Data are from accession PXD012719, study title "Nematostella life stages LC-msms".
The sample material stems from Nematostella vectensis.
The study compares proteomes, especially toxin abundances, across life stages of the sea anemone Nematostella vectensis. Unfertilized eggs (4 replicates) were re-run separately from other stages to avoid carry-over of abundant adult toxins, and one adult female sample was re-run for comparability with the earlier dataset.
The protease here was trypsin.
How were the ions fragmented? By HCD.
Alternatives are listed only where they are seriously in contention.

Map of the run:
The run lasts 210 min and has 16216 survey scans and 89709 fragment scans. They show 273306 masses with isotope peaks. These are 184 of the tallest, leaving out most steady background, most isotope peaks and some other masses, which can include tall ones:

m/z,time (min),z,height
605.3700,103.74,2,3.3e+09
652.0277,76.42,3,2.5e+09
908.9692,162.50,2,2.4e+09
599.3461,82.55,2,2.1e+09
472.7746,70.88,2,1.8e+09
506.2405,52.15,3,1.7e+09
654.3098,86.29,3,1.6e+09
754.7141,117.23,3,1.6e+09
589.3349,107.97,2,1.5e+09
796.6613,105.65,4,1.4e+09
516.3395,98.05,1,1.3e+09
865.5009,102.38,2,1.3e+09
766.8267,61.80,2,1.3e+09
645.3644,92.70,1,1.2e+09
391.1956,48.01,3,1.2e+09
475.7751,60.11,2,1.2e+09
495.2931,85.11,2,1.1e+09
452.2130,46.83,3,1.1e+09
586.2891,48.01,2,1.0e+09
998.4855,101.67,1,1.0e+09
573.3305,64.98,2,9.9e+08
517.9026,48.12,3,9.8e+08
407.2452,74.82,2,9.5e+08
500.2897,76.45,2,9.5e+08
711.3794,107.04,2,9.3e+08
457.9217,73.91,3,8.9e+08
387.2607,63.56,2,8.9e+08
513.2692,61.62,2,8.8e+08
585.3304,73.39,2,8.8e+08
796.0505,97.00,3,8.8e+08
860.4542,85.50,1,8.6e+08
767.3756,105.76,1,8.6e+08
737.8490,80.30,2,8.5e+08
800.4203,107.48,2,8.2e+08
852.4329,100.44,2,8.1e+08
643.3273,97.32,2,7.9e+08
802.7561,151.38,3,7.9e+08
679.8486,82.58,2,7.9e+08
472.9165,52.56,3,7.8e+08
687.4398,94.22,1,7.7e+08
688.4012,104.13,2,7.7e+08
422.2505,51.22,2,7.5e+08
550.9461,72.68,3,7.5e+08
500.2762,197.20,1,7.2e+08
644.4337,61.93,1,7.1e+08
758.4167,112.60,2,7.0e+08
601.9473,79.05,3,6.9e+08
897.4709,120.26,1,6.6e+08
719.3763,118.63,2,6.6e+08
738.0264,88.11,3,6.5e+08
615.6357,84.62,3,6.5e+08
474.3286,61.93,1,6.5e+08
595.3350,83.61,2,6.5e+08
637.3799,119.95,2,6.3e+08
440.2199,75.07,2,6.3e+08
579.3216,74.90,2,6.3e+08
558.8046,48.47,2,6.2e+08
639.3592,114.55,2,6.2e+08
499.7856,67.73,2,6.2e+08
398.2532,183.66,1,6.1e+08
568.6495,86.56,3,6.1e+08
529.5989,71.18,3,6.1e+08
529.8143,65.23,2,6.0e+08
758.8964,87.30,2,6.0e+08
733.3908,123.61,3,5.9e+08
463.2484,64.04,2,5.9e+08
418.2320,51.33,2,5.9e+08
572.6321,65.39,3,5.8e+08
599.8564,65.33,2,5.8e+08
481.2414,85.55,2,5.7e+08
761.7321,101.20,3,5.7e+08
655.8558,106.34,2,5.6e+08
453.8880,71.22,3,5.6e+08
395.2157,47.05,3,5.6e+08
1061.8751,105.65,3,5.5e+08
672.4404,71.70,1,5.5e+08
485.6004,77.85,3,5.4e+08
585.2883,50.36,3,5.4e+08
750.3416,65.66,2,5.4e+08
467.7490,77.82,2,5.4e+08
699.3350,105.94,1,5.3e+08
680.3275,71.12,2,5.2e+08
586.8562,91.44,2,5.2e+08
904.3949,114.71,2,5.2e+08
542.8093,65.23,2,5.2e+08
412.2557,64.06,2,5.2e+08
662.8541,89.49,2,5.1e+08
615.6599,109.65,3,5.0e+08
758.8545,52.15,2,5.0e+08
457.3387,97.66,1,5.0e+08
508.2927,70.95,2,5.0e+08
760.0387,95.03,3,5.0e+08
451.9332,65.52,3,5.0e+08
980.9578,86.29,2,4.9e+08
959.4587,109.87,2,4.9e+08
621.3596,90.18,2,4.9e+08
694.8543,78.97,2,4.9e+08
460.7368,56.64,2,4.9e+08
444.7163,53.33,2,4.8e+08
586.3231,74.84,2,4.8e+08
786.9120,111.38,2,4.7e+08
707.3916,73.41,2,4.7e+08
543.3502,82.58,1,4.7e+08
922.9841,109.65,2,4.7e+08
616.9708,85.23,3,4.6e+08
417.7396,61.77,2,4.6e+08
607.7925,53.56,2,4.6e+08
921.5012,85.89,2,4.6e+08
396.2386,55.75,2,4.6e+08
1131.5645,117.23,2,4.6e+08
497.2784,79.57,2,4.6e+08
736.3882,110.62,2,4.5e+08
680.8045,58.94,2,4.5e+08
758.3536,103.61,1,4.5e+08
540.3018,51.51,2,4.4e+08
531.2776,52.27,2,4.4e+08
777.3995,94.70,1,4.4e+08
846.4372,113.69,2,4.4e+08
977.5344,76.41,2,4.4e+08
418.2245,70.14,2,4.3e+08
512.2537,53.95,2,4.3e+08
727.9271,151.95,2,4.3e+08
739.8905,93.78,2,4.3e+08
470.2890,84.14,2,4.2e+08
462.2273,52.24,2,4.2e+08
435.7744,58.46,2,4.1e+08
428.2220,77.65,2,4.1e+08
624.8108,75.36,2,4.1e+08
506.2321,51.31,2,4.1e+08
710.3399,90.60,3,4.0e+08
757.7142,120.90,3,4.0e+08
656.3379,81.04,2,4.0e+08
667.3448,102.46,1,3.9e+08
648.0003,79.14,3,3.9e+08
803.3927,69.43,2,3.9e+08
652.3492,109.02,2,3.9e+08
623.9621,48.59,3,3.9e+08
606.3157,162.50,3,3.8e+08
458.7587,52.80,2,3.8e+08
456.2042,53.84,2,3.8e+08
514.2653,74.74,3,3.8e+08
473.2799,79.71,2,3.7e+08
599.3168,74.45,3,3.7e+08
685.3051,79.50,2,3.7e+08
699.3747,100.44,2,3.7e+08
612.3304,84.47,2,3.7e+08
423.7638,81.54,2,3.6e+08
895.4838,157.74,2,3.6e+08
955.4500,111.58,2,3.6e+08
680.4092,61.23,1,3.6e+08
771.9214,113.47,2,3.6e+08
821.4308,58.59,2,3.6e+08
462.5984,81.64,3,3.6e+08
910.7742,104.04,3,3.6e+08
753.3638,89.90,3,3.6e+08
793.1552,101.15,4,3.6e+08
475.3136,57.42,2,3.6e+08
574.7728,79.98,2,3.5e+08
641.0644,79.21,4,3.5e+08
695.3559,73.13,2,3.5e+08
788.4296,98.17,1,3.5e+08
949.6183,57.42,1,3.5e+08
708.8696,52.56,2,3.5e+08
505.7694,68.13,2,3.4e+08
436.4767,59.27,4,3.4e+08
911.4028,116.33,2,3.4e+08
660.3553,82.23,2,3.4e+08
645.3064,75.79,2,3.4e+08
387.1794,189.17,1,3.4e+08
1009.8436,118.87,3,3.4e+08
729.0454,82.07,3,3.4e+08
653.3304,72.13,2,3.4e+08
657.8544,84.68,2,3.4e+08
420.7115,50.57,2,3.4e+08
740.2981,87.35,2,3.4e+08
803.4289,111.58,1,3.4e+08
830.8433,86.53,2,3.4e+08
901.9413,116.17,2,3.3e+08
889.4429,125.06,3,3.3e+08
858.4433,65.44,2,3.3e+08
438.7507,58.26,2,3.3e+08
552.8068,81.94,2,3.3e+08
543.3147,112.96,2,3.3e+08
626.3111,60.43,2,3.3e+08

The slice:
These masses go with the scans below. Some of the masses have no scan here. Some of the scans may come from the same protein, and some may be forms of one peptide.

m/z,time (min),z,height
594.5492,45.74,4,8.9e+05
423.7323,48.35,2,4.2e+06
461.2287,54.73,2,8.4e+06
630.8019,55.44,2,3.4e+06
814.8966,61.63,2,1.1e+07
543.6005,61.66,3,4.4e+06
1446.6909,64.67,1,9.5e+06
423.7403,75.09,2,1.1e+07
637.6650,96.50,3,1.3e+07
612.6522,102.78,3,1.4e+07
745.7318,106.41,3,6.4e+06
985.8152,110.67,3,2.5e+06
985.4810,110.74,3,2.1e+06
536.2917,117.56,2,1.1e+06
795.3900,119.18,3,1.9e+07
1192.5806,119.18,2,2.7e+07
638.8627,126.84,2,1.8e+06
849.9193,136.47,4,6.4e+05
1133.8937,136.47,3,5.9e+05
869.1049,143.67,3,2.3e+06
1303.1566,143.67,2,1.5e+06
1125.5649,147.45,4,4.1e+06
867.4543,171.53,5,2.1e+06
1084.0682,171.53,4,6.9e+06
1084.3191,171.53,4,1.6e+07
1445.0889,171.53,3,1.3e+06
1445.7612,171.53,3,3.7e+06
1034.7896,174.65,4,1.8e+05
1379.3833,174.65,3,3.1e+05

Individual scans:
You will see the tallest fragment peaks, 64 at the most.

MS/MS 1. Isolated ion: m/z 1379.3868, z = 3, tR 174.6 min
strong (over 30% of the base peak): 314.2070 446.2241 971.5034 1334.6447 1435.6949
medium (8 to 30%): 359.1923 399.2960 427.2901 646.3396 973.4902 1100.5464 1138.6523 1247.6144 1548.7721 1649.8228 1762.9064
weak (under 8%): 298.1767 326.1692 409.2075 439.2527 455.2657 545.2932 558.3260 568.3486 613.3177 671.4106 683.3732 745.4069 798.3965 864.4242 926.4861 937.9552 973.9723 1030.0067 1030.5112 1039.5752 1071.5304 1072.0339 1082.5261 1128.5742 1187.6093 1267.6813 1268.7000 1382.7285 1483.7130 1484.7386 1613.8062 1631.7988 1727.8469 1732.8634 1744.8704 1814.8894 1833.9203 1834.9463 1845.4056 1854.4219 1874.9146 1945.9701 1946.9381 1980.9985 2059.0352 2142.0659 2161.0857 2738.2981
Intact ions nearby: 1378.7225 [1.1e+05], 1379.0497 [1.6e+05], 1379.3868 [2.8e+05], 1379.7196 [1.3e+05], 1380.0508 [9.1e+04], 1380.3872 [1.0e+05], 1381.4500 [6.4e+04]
Fragment annotation: 314.2070 b3; 326.1692 int. PEV; 359.1923 y3; 399.2960 a4; 427.2901 b4; 439.2527 int. PIID; 446.2241 y4; 455.2657 int. IPFP; 545.2932 y5; 568.3486 int. PFPII; 613.3177 int. PEVTVS; 646.3396 y6; 671.4106 b6; 683.3732 int. PFPIID; 745.4069 y7; 971.5034 y9; 1082.5261 y10-H2O; 1100.5464 y10; 1247.6144 y11; 1334.6447 y12; 1435.6949 y13; 1548.7721 y14; 1631.7988 y15-H2O; 1649.8228 y15; 1762.9064 y16; 1845.4056 y33-H2O 2+; 1854.4219 y33 2+; 1980.9985 y18
Putative peptide: SILIPFPIIDDKLVEDTEDFALTLTSFEPEVTVSPDK as its M+2 isotope
How sure: high
Alternatives: n/a
From: Calx-beta domain-containing protein (NEMVEDRAFT_v1g224485, A7TAF6)

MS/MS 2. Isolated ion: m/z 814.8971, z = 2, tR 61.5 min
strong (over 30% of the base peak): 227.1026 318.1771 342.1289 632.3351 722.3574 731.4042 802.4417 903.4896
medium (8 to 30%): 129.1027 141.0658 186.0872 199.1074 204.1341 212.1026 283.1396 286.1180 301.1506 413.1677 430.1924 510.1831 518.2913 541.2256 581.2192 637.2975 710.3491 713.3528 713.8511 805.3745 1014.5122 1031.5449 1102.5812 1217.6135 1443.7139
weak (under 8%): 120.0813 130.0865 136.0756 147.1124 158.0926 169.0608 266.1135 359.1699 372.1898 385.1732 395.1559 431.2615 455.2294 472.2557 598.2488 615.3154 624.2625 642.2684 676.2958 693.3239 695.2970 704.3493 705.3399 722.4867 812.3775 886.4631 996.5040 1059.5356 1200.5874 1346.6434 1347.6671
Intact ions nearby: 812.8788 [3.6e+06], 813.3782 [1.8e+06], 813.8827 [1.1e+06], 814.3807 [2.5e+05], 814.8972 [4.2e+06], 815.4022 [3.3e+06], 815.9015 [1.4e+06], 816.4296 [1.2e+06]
Fragment annotation: 129.1027 y1-H2O; 130.0865 y1-NH3; 147.1124 y1; 158.0926 a2; 169.0608 b2-NH3; 186.0872 b2; 199.1074 int. PE-CO; 204.1341 y2; 212.1026 int. NP; 227.1026 int. PE; 266.1135 b3-NH3; 283.1396 b3; 301.1506 y3-NH3; 318.1771 y3; 342.1289 int. PED; 372.1898 int. AQTA; 395.1559 b4-NH3; 413.1677 int. PEDA; 431.2615 y4; 510.1831 b5-NH3; 518.2913 y5; 541.2256 int. PEDAQ; 581.2192 b6-NH3; 598.2488 b6; 615.3154 y6-NH3; 632.3351 y6; 642.2684 int. PEDAQT; 713.3528 y14-H2O 2+; 713.8511 y14-H2O 2+ 13C; 722.3574 y14 2+; 731.4042 y7; 802.4417 y8; 886.4631 y9-NH3; 903.4896 y9; 1014.5122 y10-NH3; 1031.5449 y10; 1102.5812 y11; 1200.5874 y12-NH3; 1217.6135 y12; 1346.6434 y13; 1443.7139 y14
Putative peptide: ANPEDAQTAVNSLNGK
How sure: high
Alternatives: n/a
From: RRM domain-containing protein (NEMVEDRAFT_v1g246171, A7SMA7)

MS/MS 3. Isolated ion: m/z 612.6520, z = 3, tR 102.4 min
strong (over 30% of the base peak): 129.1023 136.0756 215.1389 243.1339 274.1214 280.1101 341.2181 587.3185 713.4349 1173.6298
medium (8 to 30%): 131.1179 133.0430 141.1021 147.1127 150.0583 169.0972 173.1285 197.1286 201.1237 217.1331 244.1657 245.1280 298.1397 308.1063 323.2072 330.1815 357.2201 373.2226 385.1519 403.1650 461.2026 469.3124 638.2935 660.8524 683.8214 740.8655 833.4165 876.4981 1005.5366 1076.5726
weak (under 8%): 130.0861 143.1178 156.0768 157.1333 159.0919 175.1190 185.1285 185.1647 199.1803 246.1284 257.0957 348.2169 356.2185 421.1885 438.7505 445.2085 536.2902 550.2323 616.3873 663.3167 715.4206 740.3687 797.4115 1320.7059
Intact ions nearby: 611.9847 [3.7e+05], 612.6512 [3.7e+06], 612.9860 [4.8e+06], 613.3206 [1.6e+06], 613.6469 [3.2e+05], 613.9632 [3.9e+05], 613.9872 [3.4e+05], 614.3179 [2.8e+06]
Fragment annotation: 129.1023 y1-H2O; 130.0861 y1-NH3; 133.0430 Imm-C(cam); 136.0756 Imm-Y; 141.1021 int. PA-CO; 147.1127 y1; 169.0972 int. PA; 215.1389 a2; 217.1331 int. FP-CO; 243.1339 b2; 244.1657 y2; 245.1280 int. FP; 246.1284 int. IC[Carbamidomethyl]-CO; 274.1214 int. IC[Carbamidomethyl]; 280.1101 int. C[Carbamidomethyl]F-CO; 298.1397 int. PAE; 308.1063 int. C[Carbamidomethyl]F; 323.2072 y3-H2O; 341.2181 y3; 356.2185 b3; 357.2201 y6 2+; 373.2226 int. PFK; 385.1519 int. EIC[Carbamidomethyl]-H2O; 403.1650 int. EIC[Carbamidomethyl]; 421.1885 int. IC[Carbamidomethyl]F; 438.7505 y7 2+; 445.2085 int. FPAE; 461.2026 int. PAEY; 469.3124 y4; 536.2902 int. YPFK; 550.2323 int. EIC[Carbamidomethyl]F; 587.3185 y10 2+; 616.3873 y5; 660.8524 y11 2+; 663.3167 b5; 713.4349 y6; 740.8655 y12 2+; 797.4115 y13 2+; 876.4981 y7; 1005.5366 y8; 1076.5726 y9; 1173.6298 y10; 1320.7059 y11
Putative peptide: IEIC[Carbamidomethyl]FPAEYPFKPPK
How sure: high
Alternatives: n/a
From: E2 ubiquitin-conjugating enzyme (NEMVEDRAFT_v1g235862, A7SRR4)

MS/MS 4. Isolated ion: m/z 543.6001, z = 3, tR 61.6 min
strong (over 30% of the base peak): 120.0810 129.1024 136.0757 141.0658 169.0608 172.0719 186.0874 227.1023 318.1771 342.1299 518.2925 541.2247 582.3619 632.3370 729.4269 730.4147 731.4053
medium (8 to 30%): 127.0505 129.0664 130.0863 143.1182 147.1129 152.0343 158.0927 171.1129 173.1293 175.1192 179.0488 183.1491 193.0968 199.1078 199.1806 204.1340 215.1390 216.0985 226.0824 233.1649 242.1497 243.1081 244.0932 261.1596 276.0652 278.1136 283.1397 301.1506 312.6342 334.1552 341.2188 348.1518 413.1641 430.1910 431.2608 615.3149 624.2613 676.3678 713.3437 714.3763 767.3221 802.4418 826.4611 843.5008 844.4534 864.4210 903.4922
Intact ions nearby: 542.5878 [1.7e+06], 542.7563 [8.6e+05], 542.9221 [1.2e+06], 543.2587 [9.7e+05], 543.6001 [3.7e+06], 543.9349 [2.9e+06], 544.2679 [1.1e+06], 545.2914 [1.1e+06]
Same neutral mass as scan 2, at another charge and at about the same time. Shared peaks include scan 2's y2, y3, y4, y5, y6, y7, y8 and y9.
Fragment annotation: 129.1024 y1-H2O; 130.0863 y1-NH3; 147.1129 y1; 158.0927 a2; 169.0608 b2-NH3; 186.0874 b2; 204.1340 y2; 283.1397 b3; 301.1506 y3-NH3; 318.1771 y3; 342.1299 int. PED; 413.1641 int. PEDA; 431.2608 y4; 518.2925 y5; 541.2247 int. PEDAQ; 615.3149 y6-NH3; 632.3370 y6; 714.3763 y7-NH3; 731.4053 y7; 802.4418 y8; 903.4922 y9
Putative peptide: ANPEDAQTAVNSLNGK
How sure: high
Alternatives: n/a
From: RRM domain-containing protein (NEMVEDRAFT_v1g246171, A7SMA7)

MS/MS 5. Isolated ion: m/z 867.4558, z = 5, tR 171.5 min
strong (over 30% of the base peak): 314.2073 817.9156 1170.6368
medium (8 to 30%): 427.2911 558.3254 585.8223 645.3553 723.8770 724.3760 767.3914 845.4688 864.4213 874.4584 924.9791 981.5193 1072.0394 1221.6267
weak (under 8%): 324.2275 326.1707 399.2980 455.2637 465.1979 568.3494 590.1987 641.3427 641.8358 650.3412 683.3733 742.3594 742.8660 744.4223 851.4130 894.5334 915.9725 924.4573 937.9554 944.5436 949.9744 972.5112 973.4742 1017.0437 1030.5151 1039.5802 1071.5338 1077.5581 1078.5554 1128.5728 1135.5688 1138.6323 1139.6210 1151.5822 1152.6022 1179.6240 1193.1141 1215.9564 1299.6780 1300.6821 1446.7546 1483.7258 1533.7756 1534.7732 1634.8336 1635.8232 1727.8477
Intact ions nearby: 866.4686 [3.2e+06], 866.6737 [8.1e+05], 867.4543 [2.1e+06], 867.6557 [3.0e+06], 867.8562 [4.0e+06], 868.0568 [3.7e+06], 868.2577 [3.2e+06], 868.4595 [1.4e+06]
Fragment annotation: 314.2073 b3; 324.2275 int. LIP; 326.1707 int. PEV; 399.2980 a4; 427.2911 b4; 455.2637 int. IPFP; 465.1979 int. TSFE; 558.3254 y5; 568.3494 int. PFPII; 585.8223 y11 2+; 641.3427 y12-H2O 2+; 641.8358 y12-NH3 2+; 645.3553 y6; 650.3412 y12 2+; 683.3733 int. PFPIID; 723.8770 y13 2+; 724.3760 y13 2+ 13C; 744.4223 y7; 767.3914 y14 2+; 817.9156 y15 2+; 845.4688 y8; 874.4584 y16 2+; 915.9725 y17-H2O 2+; 924.9791 y17 2+; 944.5436 y9; 972.5112 y18-H2O 2+; 981.5193 y18 2+; 1017.0437 y19 2+; 1077.5581 b19 2+; 1151.5822 y31 3+; 1170.6368 y11; 1221.6267 y33 3+; 1299.6780 y12; 1300.6821 y12 13C; 1446.7546 y13; 1533.7756 y14; 1534.7732 y14 13C; 1634.8336 y15; 1635.8232 y15 13C
Putative peptide: SILIPFPIIDDKLVEDTEDFALTLTSFEPEVTVSPDKAK
How sure: high
Alternatives: n/a
From: Calx-beta domain-containing protein (NEMVEDRAFT_v1g224485, A7TAF6)

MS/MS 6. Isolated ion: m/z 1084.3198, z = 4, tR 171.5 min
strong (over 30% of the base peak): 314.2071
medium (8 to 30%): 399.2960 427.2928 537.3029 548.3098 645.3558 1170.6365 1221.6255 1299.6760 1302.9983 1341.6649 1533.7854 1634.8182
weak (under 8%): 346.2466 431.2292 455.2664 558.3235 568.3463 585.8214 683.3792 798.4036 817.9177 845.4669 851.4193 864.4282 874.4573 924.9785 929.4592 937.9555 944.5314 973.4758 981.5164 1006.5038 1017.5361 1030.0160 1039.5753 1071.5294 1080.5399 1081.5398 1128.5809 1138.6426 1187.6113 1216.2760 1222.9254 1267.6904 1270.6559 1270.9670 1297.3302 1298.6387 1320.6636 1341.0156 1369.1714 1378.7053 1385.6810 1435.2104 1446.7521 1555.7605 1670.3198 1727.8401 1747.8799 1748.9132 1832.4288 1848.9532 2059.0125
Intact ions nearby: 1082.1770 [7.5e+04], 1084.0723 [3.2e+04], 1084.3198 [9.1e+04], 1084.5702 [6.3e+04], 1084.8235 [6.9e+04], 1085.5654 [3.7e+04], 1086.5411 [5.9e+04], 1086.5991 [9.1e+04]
Fragment annotation: 314.2071 b3; 346.2466 y3; 399.2960 a4; 427.2928 b4; 455.2664 int. IPFP; 537.3029 y10 2+; 558.3235 y5; 568.3463 int. PFPII; 585.8214 y11 2+; 645.3558 y6; 683.3792 int. PFPIID; 817.9177 y15 2+; 845.4669 y8; 874.4573 y16 2+; 924.9785 y17 2+; 944.5314 y9; 981.5164 y18 2+; 1170.6365 y11; 1221.6255 y33 3+; 1270.6559 y34 3+; 1299.6760 y12; 1302.9983 y35 3+; 1320.6636 y24 2+; 1446.7521 y13; 1533.7854 y14; 1634.8182 y15; 1670.3198 y30 2+; 1747.8799 y16; 1848.9532 y17
Putative peptide: SILIPFPIIDDKLVEDTEDFALTLTSFEPEVTVSPDKAK as its M+1 isotope
How sure: high
Alternatives: n/a
From: Calx-beta domain-containing protein (NEMVEDRAFT_v1g224485, A7TAF6)

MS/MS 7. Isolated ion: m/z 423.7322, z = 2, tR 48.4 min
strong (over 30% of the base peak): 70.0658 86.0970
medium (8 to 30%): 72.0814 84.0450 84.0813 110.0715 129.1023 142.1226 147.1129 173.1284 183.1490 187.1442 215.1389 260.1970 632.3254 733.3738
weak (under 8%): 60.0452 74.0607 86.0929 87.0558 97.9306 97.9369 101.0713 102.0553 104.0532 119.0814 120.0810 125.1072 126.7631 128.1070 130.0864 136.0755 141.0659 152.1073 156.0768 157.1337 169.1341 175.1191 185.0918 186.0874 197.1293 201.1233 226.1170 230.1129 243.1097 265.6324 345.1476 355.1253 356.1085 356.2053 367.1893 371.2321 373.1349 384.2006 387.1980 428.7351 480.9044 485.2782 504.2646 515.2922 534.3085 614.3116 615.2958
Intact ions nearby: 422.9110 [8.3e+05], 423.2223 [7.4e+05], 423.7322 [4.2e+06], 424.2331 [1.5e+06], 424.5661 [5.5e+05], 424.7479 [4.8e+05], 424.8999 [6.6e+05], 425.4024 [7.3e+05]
Fragment annotation: 74.0607 Imm-T; 84.0450 Imm-E-H2O; 84.0813 Imm-K-NH3; 86.0970 Imm-L/I; 101.0713 Imm-Q; 102.0553 Imm-E; 129.1023 y1-H2O; 130.0864 y1-NH3; 147.1129 y1; 187.1442 a2; 197.1293 b2-H2O; 215.1389 b2; 230.1129 int. TQ; 260.1970 y2; 355.1253 int. QDE-H2O; 367.1893 y6 2+; 371.2321 y3-H2O; 373.1349 int. QDE; 504.2646 y4; 614.3116 y5-H2O; 615.2958 y5-NH3; 632.3254 y5; 733.3738 y6
Putative peptide: LTQDELK
How sure: medium
Alternatives: n/a
From: RRM domain-containing protein (NEMVEDRAFT_v1g246171, A7SMA7), if the peptide is right

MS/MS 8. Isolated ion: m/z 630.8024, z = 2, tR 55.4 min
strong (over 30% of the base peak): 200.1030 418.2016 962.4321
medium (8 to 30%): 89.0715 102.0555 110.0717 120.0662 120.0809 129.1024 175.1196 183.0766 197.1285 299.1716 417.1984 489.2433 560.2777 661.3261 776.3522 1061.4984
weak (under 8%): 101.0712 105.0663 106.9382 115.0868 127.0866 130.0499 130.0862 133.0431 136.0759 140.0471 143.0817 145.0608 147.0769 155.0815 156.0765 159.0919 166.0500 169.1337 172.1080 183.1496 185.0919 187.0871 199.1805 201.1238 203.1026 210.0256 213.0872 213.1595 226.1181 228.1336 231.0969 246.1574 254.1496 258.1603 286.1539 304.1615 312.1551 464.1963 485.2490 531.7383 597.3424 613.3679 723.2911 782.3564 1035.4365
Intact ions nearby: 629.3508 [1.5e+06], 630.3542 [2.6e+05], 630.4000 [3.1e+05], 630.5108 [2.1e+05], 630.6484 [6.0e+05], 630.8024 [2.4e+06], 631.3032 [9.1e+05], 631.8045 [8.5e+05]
Fragment annotation: 101.0712 Imm-Q; 102.0555 Imm-E; 159.0919 Imm-W; 172.1080 a2; 175.1196 y1; 183.0766 b2-NH3; 200.1030 b2; 228.1336 int. QV; 286.1539 y2-H2O; 299.1716 b3; 304.1615 y2; 485.2490 b4; 489.2433 y4; 560.2777 y5; 661.3261 y6; 776.3522 y7; 962.4321 y8; 1061.4984 y9
Putative peptide: AQVWDTAGQER
How sure: high
Alternatives: n/a
From: Ras-related protein Rab-25 (NEMVEDRAFT_v1g174073, A7ST94)

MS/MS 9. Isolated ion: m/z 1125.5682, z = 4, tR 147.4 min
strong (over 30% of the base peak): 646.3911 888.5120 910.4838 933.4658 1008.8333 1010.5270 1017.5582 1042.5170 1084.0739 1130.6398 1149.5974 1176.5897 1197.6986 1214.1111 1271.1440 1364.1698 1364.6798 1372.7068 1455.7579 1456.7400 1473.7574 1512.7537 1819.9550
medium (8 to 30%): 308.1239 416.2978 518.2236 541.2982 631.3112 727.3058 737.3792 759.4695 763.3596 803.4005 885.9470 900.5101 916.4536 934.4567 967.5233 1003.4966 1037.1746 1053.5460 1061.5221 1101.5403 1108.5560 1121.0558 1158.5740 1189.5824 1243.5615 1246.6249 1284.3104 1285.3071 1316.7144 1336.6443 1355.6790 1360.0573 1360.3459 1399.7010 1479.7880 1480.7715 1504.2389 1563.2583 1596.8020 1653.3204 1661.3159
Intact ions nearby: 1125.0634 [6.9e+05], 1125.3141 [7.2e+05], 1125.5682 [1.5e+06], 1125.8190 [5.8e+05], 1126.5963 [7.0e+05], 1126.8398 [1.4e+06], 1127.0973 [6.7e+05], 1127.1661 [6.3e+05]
Fragment annotation: no assignments
Putative peptide: unassigned

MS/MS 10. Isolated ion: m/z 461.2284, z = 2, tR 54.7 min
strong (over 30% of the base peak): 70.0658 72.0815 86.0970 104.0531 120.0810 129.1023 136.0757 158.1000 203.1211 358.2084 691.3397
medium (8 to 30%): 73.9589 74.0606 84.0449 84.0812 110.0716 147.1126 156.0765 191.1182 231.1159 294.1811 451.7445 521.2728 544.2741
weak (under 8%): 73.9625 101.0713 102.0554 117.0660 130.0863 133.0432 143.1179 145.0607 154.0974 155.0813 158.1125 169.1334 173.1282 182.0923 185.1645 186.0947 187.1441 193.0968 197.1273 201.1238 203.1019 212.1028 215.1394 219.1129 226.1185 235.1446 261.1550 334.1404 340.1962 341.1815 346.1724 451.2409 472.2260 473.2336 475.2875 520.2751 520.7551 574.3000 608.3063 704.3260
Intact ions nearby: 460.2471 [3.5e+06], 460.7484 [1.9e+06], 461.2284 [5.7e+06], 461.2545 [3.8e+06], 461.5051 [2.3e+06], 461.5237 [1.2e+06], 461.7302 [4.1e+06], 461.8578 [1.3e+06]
Fragment annotation: 70.0658 Imm-P; 72.0815 Imm-V; 84.0812 Imm-K-NH3; 104.0531 Imm-M; 120.0810 Imm-F; 129.1023 y1-H2O; 130.0863 y1-NH3; 147.1126 y1; 191.1182 int. FA-CO; 203.1211 a2; 212.1028 int. PN; 219.1129 int. FA; 231.1159 b2; 261.1550 y2; 334.1404 int. FAD; 340.1962 y3-H2O; 341.1815 y3-NH3; 346.1724 y6 2+; 358.2084 y3; 473.2336 y4; 544.2741 y5; 691.3397 y6
Putative peptide: MVFADPNK
How sure: high
Alternatives: n/a
From: RRM domain-containing protein (NEMVEDRAFT_v1g246171, A7SMA7)

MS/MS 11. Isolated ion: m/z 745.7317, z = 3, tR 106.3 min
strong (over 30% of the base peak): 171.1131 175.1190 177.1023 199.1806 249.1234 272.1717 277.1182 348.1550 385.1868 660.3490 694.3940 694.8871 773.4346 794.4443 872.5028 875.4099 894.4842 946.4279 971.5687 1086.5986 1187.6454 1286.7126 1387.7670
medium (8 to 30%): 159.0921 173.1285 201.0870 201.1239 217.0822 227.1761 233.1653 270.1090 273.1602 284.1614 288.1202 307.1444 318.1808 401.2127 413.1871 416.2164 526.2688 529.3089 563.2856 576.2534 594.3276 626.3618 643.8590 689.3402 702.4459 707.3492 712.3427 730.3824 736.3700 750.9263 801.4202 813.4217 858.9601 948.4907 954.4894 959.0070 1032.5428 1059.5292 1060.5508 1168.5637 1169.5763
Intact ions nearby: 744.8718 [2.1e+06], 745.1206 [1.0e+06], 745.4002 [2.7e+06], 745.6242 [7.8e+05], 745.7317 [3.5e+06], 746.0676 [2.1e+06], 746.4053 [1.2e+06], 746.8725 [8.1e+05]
Fragment annotation: 171.1131 b2; 173.1285 int. SL-CO; 175.1190 y1; 201.0870 int. EA; 201.1239 int. SL; 217.0822 int. ES; 249.1234 int. FE-CO; 270.1090 int. AES-H2O; 272.1717 y2; 277.1182 int. FE; 288.1202 int. AES; 318.1808 b3; 348.1550 int. FEA; 401.2127 y3; 529.3089 y4; 594.3276 y10 2+; 643.8590 y11 2+; 660.3490 y5; 750.9263 y13 2+; 773.4346 y6; 794.4443 y14 2+; 858.9601 y15 2+; 872.5028 y7; 894.4842 y16 2+; 959.0070 y17 2+; 971.5687 y8; 1032.5428 y18 2+; 1086.5986 y9; 1187.6454 y10; 1286.7126 y11; 1387.7670 y12
Putative peptide: AVFEAESLTVTDVVIMKEPR as its M+1 isotope
How sure: high
Alternatives: n/a
From: RRM domain-containing protein (NEMVEDRAFT_v1g246171, A7SMA7)

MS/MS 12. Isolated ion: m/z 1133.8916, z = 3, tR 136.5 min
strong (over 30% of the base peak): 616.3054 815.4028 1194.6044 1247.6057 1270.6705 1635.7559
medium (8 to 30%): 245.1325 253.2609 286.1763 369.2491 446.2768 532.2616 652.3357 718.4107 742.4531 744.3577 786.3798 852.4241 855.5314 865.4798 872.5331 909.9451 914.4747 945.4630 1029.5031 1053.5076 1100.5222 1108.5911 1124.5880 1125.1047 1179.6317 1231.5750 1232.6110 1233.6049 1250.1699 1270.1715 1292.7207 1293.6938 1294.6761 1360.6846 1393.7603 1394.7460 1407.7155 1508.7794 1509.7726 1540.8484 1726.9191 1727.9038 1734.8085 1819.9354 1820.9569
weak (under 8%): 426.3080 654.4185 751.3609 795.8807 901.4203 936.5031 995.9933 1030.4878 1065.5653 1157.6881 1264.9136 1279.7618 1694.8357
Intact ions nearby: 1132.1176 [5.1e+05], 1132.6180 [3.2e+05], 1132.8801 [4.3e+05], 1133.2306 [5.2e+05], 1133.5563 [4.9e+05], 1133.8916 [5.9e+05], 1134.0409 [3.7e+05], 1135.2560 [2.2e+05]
Fragment annotation: 616.3054 b11 2+; 718.4107 y6; 751.3609 b14-NH3 2+; 786.3798 b15-H2O 2+; 865.4798 y7; 936.5031 y8; 1065.5653 y9; 1100.5222 b10-H2O; 1194.6044 y10; 1293.6938 y11; 1407.7155 y12; 1508.7794 y13; 1509.7726 y13 13C; 1694.8357 y15
Putative peptide: KYGDEHGLAFIEASALDATNVEEAFQQTITK as its M+3 isotope
How sure: fairly high
Alternatives: n/a
From: Ras-related protein Rab-25 (NEMVEDRAFT_v1g174073, A7ST94)

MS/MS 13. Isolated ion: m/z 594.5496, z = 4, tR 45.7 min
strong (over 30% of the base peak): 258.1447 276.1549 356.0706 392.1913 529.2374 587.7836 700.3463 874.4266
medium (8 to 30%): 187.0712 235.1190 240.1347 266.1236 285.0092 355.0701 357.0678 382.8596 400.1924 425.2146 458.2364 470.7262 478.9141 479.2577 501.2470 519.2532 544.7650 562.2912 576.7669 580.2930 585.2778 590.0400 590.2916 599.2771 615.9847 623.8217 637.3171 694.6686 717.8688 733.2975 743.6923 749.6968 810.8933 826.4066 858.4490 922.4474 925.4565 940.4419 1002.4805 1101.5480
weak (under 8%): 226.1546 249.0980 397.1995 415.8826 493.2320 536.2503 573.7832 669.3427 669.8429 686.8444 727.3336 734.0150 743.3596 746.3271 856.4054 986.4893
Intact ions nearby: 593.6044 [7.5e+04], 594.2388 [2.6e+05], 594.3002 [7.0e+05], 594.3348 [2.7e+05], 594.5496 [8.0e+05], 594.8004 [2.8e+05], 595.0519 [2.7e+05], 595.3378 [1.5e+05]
Fragment annotation: no assignments
Putative peptide: unassigned

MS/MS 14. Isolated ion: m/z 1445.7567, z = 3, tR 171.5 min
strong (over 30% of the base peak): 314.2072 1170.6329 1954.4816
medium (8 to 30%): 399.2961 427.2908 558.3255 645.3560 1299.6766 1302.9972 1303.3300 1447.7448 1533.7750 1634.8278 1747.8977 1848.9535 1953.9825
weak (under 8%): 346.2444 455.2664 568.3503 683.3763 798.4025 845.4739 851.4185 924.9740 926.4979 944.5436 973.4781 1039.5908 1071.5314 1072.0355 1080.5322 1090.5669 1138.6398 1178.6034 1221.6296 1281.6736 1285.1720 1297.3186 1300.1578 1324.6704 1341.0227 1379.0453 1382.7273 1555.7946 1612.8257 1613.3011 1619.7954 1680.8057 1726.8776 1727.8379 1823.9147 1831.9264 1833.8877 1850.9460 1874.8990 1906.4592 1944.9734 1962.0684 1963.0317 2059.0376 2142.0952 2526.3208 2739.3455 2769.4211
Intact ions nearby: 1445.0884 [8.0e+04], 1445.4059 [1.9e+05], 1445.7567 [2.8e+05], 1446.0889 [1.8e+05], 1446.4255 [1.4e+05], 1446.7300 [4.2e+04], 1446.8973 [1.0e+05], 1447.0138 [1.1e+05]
Fragment annotation: 314.2072 b3; 346.2444 y3; 399.2961 a4; 427.2908 b4; 455.2664 int. IPFP; 558.3255 y5; 568.3503 int. PFPII; 645.3560 y6; 683.3763 int. PFPIID; 845.4739 y8; 924.9740 y17 2+; 944.5436 y9; 1090.5669 y20 2+; 1170.6329 y11; 1281.6736 y12-H2O; 1285.1720 b23-NH3 2+; 1299.6766 y12; 1533.7750 y14; 1612.8257 y29 2+; 1634.8278 y15; 1726.8776 y31 2+; 1747.8977 y16; 1831.9264 y33 2+; 1848.9535 y17; 1944.9734 y35-H2O 2+; 1953.9825 y35 2+; 1954.4816 y35 2+ 13C; 1962.0684 y18
Putative peptide: SILIPFPIIDDKLVEDTEDFALTLTSFEPEVTVSPDKAK as its M+2 isotope
How sure: fairly high
Alternatives: n/a
From: Calx-beta domain-containing protein (NEMVEDRAFT_v1g224485, A7TAF6)

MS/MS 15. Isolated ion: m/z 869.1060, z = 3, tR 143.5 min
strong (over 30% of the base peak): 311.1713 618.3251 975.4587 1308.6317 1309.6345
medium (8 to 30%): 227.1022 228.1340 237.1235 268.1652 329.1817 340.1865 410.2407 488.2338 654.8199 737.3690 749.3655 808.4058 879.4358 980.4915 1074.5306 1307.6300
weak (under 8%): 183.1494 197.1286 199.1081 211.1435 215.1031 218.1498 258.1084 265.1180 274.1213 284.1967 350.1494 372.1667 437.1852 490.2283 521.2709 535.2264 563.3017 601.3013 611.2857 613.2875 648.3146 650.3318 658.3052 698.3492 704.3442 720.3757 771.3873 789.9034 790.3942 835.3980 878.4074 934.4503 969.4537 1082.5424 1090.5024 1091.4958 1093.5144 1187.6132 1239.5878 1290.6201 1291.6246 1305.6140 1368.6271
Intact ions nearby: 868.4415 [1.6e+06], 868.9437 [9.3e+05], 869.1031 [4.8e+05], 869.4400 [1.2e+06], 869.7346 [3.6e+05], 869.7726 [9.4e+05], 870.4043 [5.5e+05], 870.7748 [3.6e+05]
Fragment annotation: 215.1031 b2; 284.1967 int. GLI; 372.1667 int. WQG; 488.2338 y8 2+; 521.2709 y4; 535.2264 int. YWQG; 601.3013 y5-NH3; 618.3251 y5; 658.3052 b6; 749.3655 y6; 771.3873 b7; 878.4074 y7; 934.4503 b8; 975.4587 y8; 1074.5306 y9; 1187.6132 y10; 1305.6140 b11
Putative peptide: VDESNILYWQGLIVPEMPPYNK
How sure: high
Alternatives: n/a
From: E2 ubiquitin-conjugating enzyme (NEMVEDRAFT_v1g235862, A7SRR4)
Further peaks fit a co-eluting peptide: LC[Carbamidomethyl]YVALDFEQEMQTAASSSSIEK, 3+, precursor 869.74. Ions: 274.1213 b2; 437.1852 b3; 563.3017 y5; 650.3318 y6; 720.3757 b6; 737.3690 y7; 808.4058 y8; 835.3980 b7; 879.4358 y9; 980.4915 y10; 1239.5878 y12; 1368.6271 y13

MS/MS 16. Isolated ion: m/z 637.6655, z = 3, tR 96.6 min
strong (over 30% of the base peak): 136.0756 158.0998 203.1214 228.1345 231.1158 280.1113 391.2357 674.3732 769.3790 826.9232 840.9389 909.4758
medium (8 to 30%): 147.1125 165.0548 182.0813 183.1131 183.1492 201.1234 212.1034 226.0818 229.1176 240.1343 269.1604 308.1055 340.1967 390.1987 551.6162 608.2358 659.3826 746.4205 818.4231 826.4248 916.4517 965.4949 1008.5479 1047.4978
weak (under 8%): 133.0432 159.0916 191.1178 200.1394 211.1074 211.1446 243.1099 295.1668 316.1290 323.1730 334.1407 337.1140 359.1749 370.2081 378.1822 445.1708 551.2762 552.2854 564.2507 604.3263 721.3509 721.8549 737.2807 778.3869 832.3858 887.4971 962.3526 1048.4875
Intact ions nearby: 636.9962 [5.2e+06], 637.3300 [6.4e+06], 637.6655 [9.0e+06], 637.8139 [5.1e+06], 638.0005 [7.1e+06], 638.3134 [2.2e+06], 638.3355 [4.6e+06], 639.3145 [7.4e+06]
Compared with scan 10, this peptide measures about 989.53 Da heavier. The peaks in common include scan 10's b2 and y1. Shifted by that mass, divided by the ion's charge: scan 10's y6 2+ to 840.9389 (y15 2+ here).
Fragment annotation: 136.0756 Imm-Y; 147.1125 y1; 203.1214 a2; 231.1158 b2; 243.1099 int. AGN; 334.1407 int. FAD; 340.1967 int. PNK; 378.1822 b3; 391.2357 y3; 564.2507 b5; 674.3732 y12 2+; 746.4205 y7; 840.9389 y15 2+; 909.4758 y8; 1008.5479 y9
Putative peptide: MVFADPNKVYAGNLPFK
How sure: high
Alternatives: n/a
From: RRM domain-containing protein (NEMVEDRAFT_v1g246171, A7SMA7)

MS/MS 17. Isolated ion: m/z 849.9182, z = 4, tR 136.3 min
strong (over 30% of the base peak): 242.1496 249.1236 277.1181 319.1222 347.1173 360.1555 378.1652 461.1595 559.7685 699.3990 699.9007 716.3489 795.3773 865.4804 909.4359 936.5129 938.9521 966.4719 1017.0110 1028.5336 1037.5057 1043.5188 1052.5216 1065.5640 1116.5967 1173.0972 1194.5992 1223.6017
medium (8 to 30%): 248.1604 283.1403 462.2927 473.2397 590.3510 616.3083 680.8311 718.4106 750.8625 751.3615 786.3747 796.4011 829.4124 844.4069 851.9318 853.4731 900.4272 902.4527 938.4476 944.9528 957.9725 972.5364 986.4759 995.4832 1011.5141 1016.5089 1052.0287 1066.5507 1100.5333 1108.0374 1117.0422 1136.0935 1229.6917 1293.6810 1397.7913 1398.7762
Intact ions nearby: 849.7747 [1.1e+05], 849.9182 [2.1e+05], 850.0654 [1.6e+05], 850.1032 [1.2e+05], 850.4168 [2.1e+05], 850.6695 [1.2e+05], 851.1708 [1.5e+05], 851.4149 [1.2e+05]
Fragment annotation: 242.1496 int. GLA; 248.1604 y2; 462.2927 y4; 559.7685 b10 2+; 590.3510 y5; 616.3083 b11 2+; 680.8311 b12 2+; 716.3489 b13 2+; 718.4106 y6; 750.8625 b14-H2O 2+; 751.3615 b14-NH3 2+; 786.3747 b15-H2O 2+; 795.3773 b15 2+; 851.9318 b16 2+; 865.4804 y7; 900.4272 b8; 909.4359 b17 2+; 936.5129 y8; 944.9528 b18 2+; 986.4759 b19-H2O 2+; 995.4832 b19 2+; 1065.5640 y9; 1194.5992 y10; 1293.6810 y11
Putative peptide: KYGDEHGLAFIEASALDATNVEEAFQQTITK
How sure: high
Alternatives: n/a
From: Ras-related protein Rab-25 (NEMVEDRAFT_v1g174073, A7ST94)

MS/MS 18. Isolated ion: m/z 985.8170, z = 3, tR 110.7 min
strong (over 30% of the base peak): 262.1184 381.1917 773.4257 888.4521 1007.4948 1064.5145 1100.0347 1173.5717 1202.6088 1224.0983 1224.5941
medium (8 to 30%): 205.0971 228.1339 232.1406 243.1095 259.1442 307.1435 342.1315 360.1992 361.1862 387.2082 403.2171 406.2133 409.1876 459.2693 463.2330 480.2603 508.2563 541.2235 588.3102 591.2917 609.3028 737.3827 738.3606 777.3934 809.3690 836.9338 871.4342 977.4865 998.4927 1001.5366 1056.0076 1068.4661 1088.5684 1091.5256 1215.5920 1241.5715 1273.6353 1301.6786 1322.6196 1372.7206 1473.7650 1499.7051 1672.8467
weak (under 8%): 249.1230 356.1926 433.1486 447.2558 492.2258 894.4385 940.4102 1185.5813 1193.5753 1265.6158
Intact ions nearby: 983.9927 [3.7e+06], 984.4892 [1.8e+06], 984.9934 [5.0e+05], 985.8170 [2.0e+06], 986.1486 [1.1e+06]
Fragment annotation: 205.0971 b2; 228.1339 int. VQ; 232.1406 y2; 249.1230 int. TF; 262.1184 b3; 342.1315 int. PED; 360.1992 y3; 381.1917 a4; 409.1876 b4; 459.2693 y4; 480.2603 a5; 508.2563 b5; 541.2235 int. PEDAQ; 588.3102 y5; 591.2917 b6-H2O; 609.3028 b6; 737.3827 y14 2+; 738.3606 b7-H2O; 773.4257 y7; 836.9338 y16 2+; 871.4342 y8-NH3; 888.4521 y8; 998.4927 y19-H2O 2+; 1001.5366 y9; 1007.4948 y19 2+; 1056.0076 y20-NH3 2+; 1064.5145 y20 2+; 1088.5684 y10; 1091.5256 y21-NH3 2+; 1100.0347 y21 2+; 1173.5717 y22 2+; 1185.5813 y11-NH3; 1202.6088 y11; 1224.0983 y23 2+; 1224.5941 y23 2+ 13C; 1273.6353 y24 2+; 1301.6786 y12; 1372.7206 y13; 1473.7650 y14; 1672.8467 y16
Putative peptide: GFGFVTFANPEDAQTAVNSLN[Deamidated]GKEVQGR as its M+1 isotope
How sure: fairly high
Alternatives: n/a
From: RRM domain-containing protein (NEMVEDRAFT_v1g246171, A7SMA7)

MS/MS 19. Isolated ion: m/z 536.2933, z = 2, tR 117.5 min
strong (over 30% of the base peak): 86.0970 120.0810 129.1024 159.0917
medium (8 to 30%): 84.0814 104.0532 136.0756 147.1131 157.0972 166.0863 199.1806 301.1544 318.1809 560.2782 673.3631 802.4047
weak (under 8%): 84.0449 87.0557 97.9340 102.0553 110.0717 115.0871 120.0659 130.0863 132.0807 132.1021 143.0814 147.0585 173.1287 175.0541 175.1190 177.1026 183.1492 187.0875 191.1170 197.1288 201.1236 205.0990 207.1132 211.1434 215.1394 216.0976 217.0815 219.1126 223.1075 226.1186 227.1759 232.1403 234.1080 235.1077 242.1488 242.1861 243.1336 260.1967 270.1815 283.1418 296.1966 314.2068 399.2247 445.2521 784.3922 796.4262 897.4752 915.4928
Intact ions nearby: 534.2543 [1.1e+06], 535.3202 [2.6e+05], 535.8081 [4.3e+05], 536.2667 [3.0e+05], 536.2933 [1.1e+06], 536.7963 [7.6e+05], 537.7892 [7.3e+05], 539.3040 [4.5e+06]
Fragment annotation: 86.0970 Imm-L/I; 87.0557 Imm-N; 173.1287 a2; 175.1190 y1; 201.1236 b2; 232.1403 y2; 270.1815 a3; 399.2247 b4; 560.2782 y5; 673.3631 y6; 897.4752 b9
Putative peptide: SLPTLNDVGR
How sure: fairly high
Alternatives: n/a
From: Borealin (NEMVEDRAFT_v1g227597, A7SY18)

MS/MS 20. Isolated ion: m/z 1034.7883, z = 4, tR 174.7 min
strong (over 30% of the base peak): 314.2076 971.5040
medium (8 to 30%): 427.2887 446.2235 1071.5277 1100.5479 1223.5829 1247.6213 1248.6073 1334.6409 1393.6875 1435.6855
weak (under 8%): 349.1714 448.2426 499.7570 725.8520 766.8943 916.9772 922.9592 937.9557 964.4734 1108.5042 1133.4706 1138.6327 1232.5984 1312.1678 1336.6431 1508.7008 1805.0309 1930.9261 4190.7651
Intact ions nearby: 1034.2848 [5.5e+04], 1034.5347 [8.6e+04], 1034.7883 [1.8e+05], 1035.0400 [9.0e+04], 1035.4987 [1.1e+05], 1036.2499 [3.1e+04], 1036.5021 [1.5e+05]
Fragment annotation: 314.2076 b3; 427.2887 b4; 446.2235 y4; 971.5040 y9; 1100.5479 y10; 1247.6213 y11; 1334.6409 y12; 1435.6855 y13
Putative peptide: SILIPFPIIDDKLVEDTEDFALTLTSFEPEVTVSPDK as its M+2 isotope
How sure: low
Alternatives: n/a
From: Calx-beta domain-containing protein (NEMVEDRAFT_v1g224485, A7TAF6), if the peptide is right

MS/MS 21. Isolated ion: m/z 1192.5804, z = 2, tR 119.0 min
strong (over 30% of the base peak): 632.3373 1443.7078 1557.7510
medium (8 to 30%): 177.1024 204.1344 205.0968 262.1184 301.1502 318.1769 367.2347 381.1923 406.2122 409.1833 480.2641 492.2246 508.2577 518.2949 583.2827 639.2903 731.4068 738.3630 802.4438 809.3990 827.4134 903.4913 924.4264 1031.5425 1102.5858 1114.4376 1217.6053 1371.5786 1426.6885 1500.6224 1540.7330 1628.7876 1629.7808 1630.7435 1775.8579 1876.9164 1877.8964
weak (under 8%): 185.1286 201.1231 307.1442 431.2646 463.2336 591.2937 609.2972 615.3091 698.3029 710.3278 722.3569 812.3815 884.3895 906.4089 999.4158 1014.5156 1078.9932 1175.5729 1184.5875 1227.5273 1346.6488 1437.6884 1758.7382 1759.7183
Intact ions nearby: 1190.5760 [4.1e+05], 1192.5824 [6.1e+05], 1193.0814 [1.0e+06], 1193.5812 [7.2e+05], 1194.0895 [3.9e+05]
Compared with scan 2, the neutral mass is about 755.37 Da heavier. Shared peaks include scan 2's y8, y9, y10, y11, y12, y13, y14 and y14 2+.
Fragment annotation: 177.1024 a2; 201.1231 int. VT; 204.1344 y2; 205.0968 b2; 262.1184 b3; 301.1502 y3-NH3; 318.1769 y3; 381.1923 a4; 409.1833 b4; 431.2646 y4; 480.2641 a5; 508.2577 b5; 518.2949 y5; 591.2937 b6-H2O; 609.2972 b6; 615.3091 y6-NH3; 632.3373 y6; 722.3569 y14 2+; 731.4068 y7; 738.3630 b7-H2O; 802.4438 y8; 809.3990 b8-H2O; 827.4134 b8; 903.4913 y9; 924.4264 b9-NH3; 1014.5156 y10-NH3; 1031.5425 y10; 1102.5858 y11; 1217.6053 y12; 1346.6488 y13; 1426.6885 y14-NH3; 1443.7078 y14; 1540.7330 y15-NH3; 1557.7510 y15; 1628.7876 y16; 1629.7808 y16 13C; 1775.8579 y17; 1876.9164 y18
Putative peptide: GFGFVTFANPEDAQTAVNSLNGK
How sure: high
Alternatives: n/a
From: RRM domain-containing protein (NEMVEDRAFT_v1g246171, A7SMA7)

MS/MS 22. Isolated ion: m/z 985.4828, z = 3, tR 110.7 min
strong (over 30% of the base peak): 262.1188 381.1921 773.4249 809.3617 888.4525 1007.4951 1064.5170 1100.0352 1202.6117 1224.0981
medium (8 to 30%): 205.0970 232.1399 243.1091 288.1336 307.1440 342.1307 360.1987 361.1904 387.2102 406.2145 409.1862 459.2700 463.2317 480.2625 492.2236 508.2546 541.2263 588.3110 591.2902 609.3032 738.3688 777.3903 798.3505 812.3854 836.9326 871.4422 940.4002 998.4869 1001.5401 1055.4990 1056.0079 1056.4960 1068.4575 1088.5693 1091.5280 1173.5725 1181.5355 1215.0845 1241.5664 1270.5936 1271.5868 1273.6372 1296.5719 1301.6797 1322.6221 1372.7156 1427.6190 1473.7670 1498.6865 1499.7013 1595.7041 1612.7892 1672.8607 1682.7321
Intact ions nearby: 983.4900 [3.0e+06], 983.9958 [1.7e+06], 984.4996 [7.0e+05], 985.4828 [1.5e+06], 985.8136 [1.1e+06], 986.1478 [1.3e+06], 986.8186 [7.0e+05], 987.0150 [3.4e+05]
Compared with scan 21, the neutral mass is about 570.28 Da heavier. Recurring here: that scan's b2, b3, b4, b5 and b6. Shifted by that mass: scan 21's y3 to 888.4525 (y8 here), y4 to 1001.5401 (y9 here), y5 to 1088.5693 (y10 here), y6 to 1202.6117 (y11 here), y7 to 1301.6797 (y12 here).
Fragment annotation: 205.0970 b2; 232.1399 y2; 262.1188 b3; 342.1307 int. PED; 360.1987 y3; 381.1921 a4; 409.1862 b4; 459.2700 y4; 480.2625 a5; 508.2546 b5; 541.2263 int. PEDAQ; 588.3110 y5; 591.2902 b6-H2O; 609.3032 b6; 773.4249 y7; 836.9326 y16 2+; 888.4525 y8; 998.4869 y19-H2O 2+; 1001.5401 y9; 1007.4951 y19 2+; 1056.0079 y20-NH3 2+; 1064.5170 y20 2+; 1088.5693 y10; 1091.5280 y21-NH3 2+; 1100.0352 y21 2+; 1173.5725 y22 2+; 1202.6117 y11; 1215.0845 y23-H2O 2+; 1224.0981 y23 2+; 1273.6372 y24 2+; 1301.6797 y12; 1372.7156 y13; 1473.7670 y14; 1672.8607 y16
Putative peptide: GFGFVTFANPEDAQTAVNSLN[Deamidated]GKEVQGR
How sure: high
Alternatives: n/a
From: RRM domain-containing protein (NEMVEDRAFT_v1g246171, A7SMA7)

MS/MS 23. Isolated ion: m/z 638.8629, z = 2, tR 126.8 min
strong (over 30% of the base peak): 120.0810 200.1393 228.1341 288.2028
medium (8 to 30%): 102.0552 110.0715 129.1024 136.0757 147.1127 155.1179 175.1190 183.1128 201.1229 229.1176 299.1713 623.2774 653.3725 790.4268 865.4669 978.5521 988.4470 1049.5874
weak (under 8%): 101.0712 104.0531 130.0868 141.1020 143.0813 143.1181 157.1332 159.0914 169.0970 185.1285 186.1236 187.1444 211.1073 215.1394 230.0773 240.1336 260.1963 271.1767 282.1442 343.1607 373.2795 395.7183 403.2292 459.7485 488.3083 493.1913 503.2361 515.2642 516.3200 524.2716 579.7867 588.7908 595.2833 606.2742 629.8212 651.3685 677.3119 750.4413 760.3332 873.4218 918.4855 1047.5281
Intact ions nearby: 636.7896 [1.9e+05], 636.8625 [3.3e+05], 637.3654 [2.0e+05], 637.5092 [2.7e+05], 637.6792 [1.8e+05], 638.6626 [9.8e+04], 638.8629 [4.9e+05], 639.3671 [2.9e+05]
Fragment annotation: 129.1024 y1-H2O; 130.0868 y1-NH3; 136.0757 Imm-Y; 147.1127 y1; 200.1393 a2; 211.1073 b2-NH3; 228.1341 b2; 260.1963 y2; 271.1767 a3; 282.1442 b3-NH3; 299.1713 b3; 373.2795 y3; 488.3083 y4; 493.1913 int. DVYD; 651.3685 y5; 750.4413 y6; 865.4669 y7; 978.5521 y8; 1049.5874 y9
Putative peptide: NLALDVYDLIK
How sure: high
Alternatives: n/a
From: MIP18 family-like domain-containing protein (NEMVEDRAFT_v1g246622, A7SPP5)

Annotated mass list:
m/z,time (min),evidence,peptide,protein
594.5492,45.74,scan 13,not assigned,-
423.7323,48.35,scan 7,LTQDELK (uncertain),"RRM domain-containing protein (A7SMA7), if the peptide is right"
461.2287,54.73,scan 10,MVFADPNK,RRM domain-containing protein (A7SMA7)
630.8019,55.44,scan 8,AQVWDTAGQER,Ras-related protein Rab-25 (A7ST94)
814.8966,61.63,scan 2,ANPEDAQTAVNSLNGK,RRM domain-containing protein (A7SMA7)
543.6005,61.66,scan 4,ANPEDAQTAVNSLNGK,RRM domain-containing protein (A7SMA7)
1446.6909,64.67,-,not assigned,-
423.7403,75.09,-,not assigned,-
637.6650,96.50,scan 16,MVFADPNKVYAGNLPFK,RRM domain-containing protein (A7SMA7)
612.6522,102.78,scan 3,IEIC[Carbamidomethyl]FPAEYPFKPPK,E2 ubiquitin-conjugating enzyme (A7SRR4)
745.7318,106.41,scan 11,AVFEAESLTVTDVVIMKEPR as its M+1 isotope,RRM domain-containing protein (A7SMA7)
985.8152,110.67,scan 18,GFGFVTFANPEDAQTAVNSLN[Deamidated]GKEVQGR as its M+1 isotope,RRM domain-containing protein (A7SMA7)
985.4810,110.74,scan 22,GFGFVTFANPEDAQTAVNSLN[Deamidated]GKEVQGR,RRM domain-containing protein (A7SMA7)
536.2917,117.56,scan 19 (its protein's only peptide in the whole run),SLPTLNDVGR,Borealin (A7SY18) (rests on one peptide)
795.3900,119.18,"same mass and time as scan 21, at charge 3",GFGFVTFANPEDAQTAVNSLNGK,RRM domain-containing protein (A7SMA7)
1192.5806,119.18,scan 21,GFGFVTFANPEDAQTAVNSLNGK,RRM domain-containing protein (A7SMA7)
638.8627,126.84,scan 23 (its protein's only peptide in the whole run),NLALDVYDLIK,MIP18 family-like domain-containing protein (A7SPP5) (rests on one peptide)
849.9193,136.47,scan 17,KYGDEHGLAFIEASALDATNVEEAFQQTITK,Ras-related protein Rab-25 (A7ST94)
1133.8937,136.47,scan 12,KYGDEHGLAFIEASALDATNVEEAFQQTITK as its M+3 isotope,Ras-related protein Rab-25 (A7ST94)
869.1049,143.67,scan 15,VDESNILYWQGLIVPEMPPYNK,E2 ubiquitin-conjugating enzyme (A7SRR4)
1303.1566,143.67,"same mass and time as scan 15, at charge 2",VDESNILYWQGLIVPEMPPYNK,E2 ubiquitin-conjugating enzyme (A7SRR4)
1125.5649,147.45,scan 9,not assigned,-
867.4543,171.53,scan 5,SILIPFPIIDDKLVEDTEDFALTLTSFEPEVTVSPDKAK,Calx-beta domain-containing protein (A7TAF6)
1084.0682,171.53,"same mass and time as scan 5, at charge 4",SILIPFPIIDDKLVEDTEDFALTLTSFEPEVTVSPDKAK,Calx-beta domain-containing protein (A7TAF6)
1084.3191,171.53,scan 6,SILIPFPIIDDKLVEDTEDFALTLTSFEPEVTVSPDKAK as its M+1 isotope,Calx-beta domain-containing protein (A7TAF6)
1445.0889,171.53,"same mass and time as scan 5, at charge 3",SILIPFPIIDDKLVEDTEDFALTLTSFEPEVTVSPDKAK,Calx-beta domain-containing protein (A7TAF6)
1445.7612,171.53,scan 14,SILIPFPIIDDKLVEDTEDFALTLTSFEPEVTVSPDKAK as its M+2 isotope,Calx-beta domain-containing protein (A7TAF6)
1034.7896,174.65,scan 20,SILIPFPIIDDKLVEDTEDFALTLTSFEPEVTVSPDK as its M+2 isotope (uncertain),"Calx-beta domain-containing protein (A7TAF6), if the peptide is right"
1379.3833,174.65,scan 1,SILIPFPIIDDKLVEDTEDFALTLTSFEPEVTVSPDK as its M+2 isotope,Calx-beta domain-containing protein (A7TAF6)

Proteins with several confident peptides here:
- Scans 1, 5, 6 and 14: 2 peptides of Calx-beta domain-containing protein (NEMVEDRAFT_v1g224485, A7TAF6). These scans cover residues 160-198 of its 205 residues. Scan 20 may belong here too.
- Scans 2, 4, 10, 11, 16, 18, 21 and 22: 6 peptides of RRM domain-containing protein (NEMVEDRAFT_v1g246171, A7SMA7). These scans cover residues 6-22, 30-49 and 62-89 of its 239 residues. Scan 7 may belong here too.
- Scans 3 and 15: 2 peptides of E2 ubiquitin-conjugating enzyme (NEMVEDRAFT_v1g235862, A7SRR4). These scans cover residues 27-48 and 53-67 of its 154 residues.
- Scans 8, 12 and 17: 2 peptides of Ras-related protein Rab-25 (NEMVEDRAFT_v1g174073, A7ST94). These scans cover residues 63-73 and 142-172 of its 219 residues.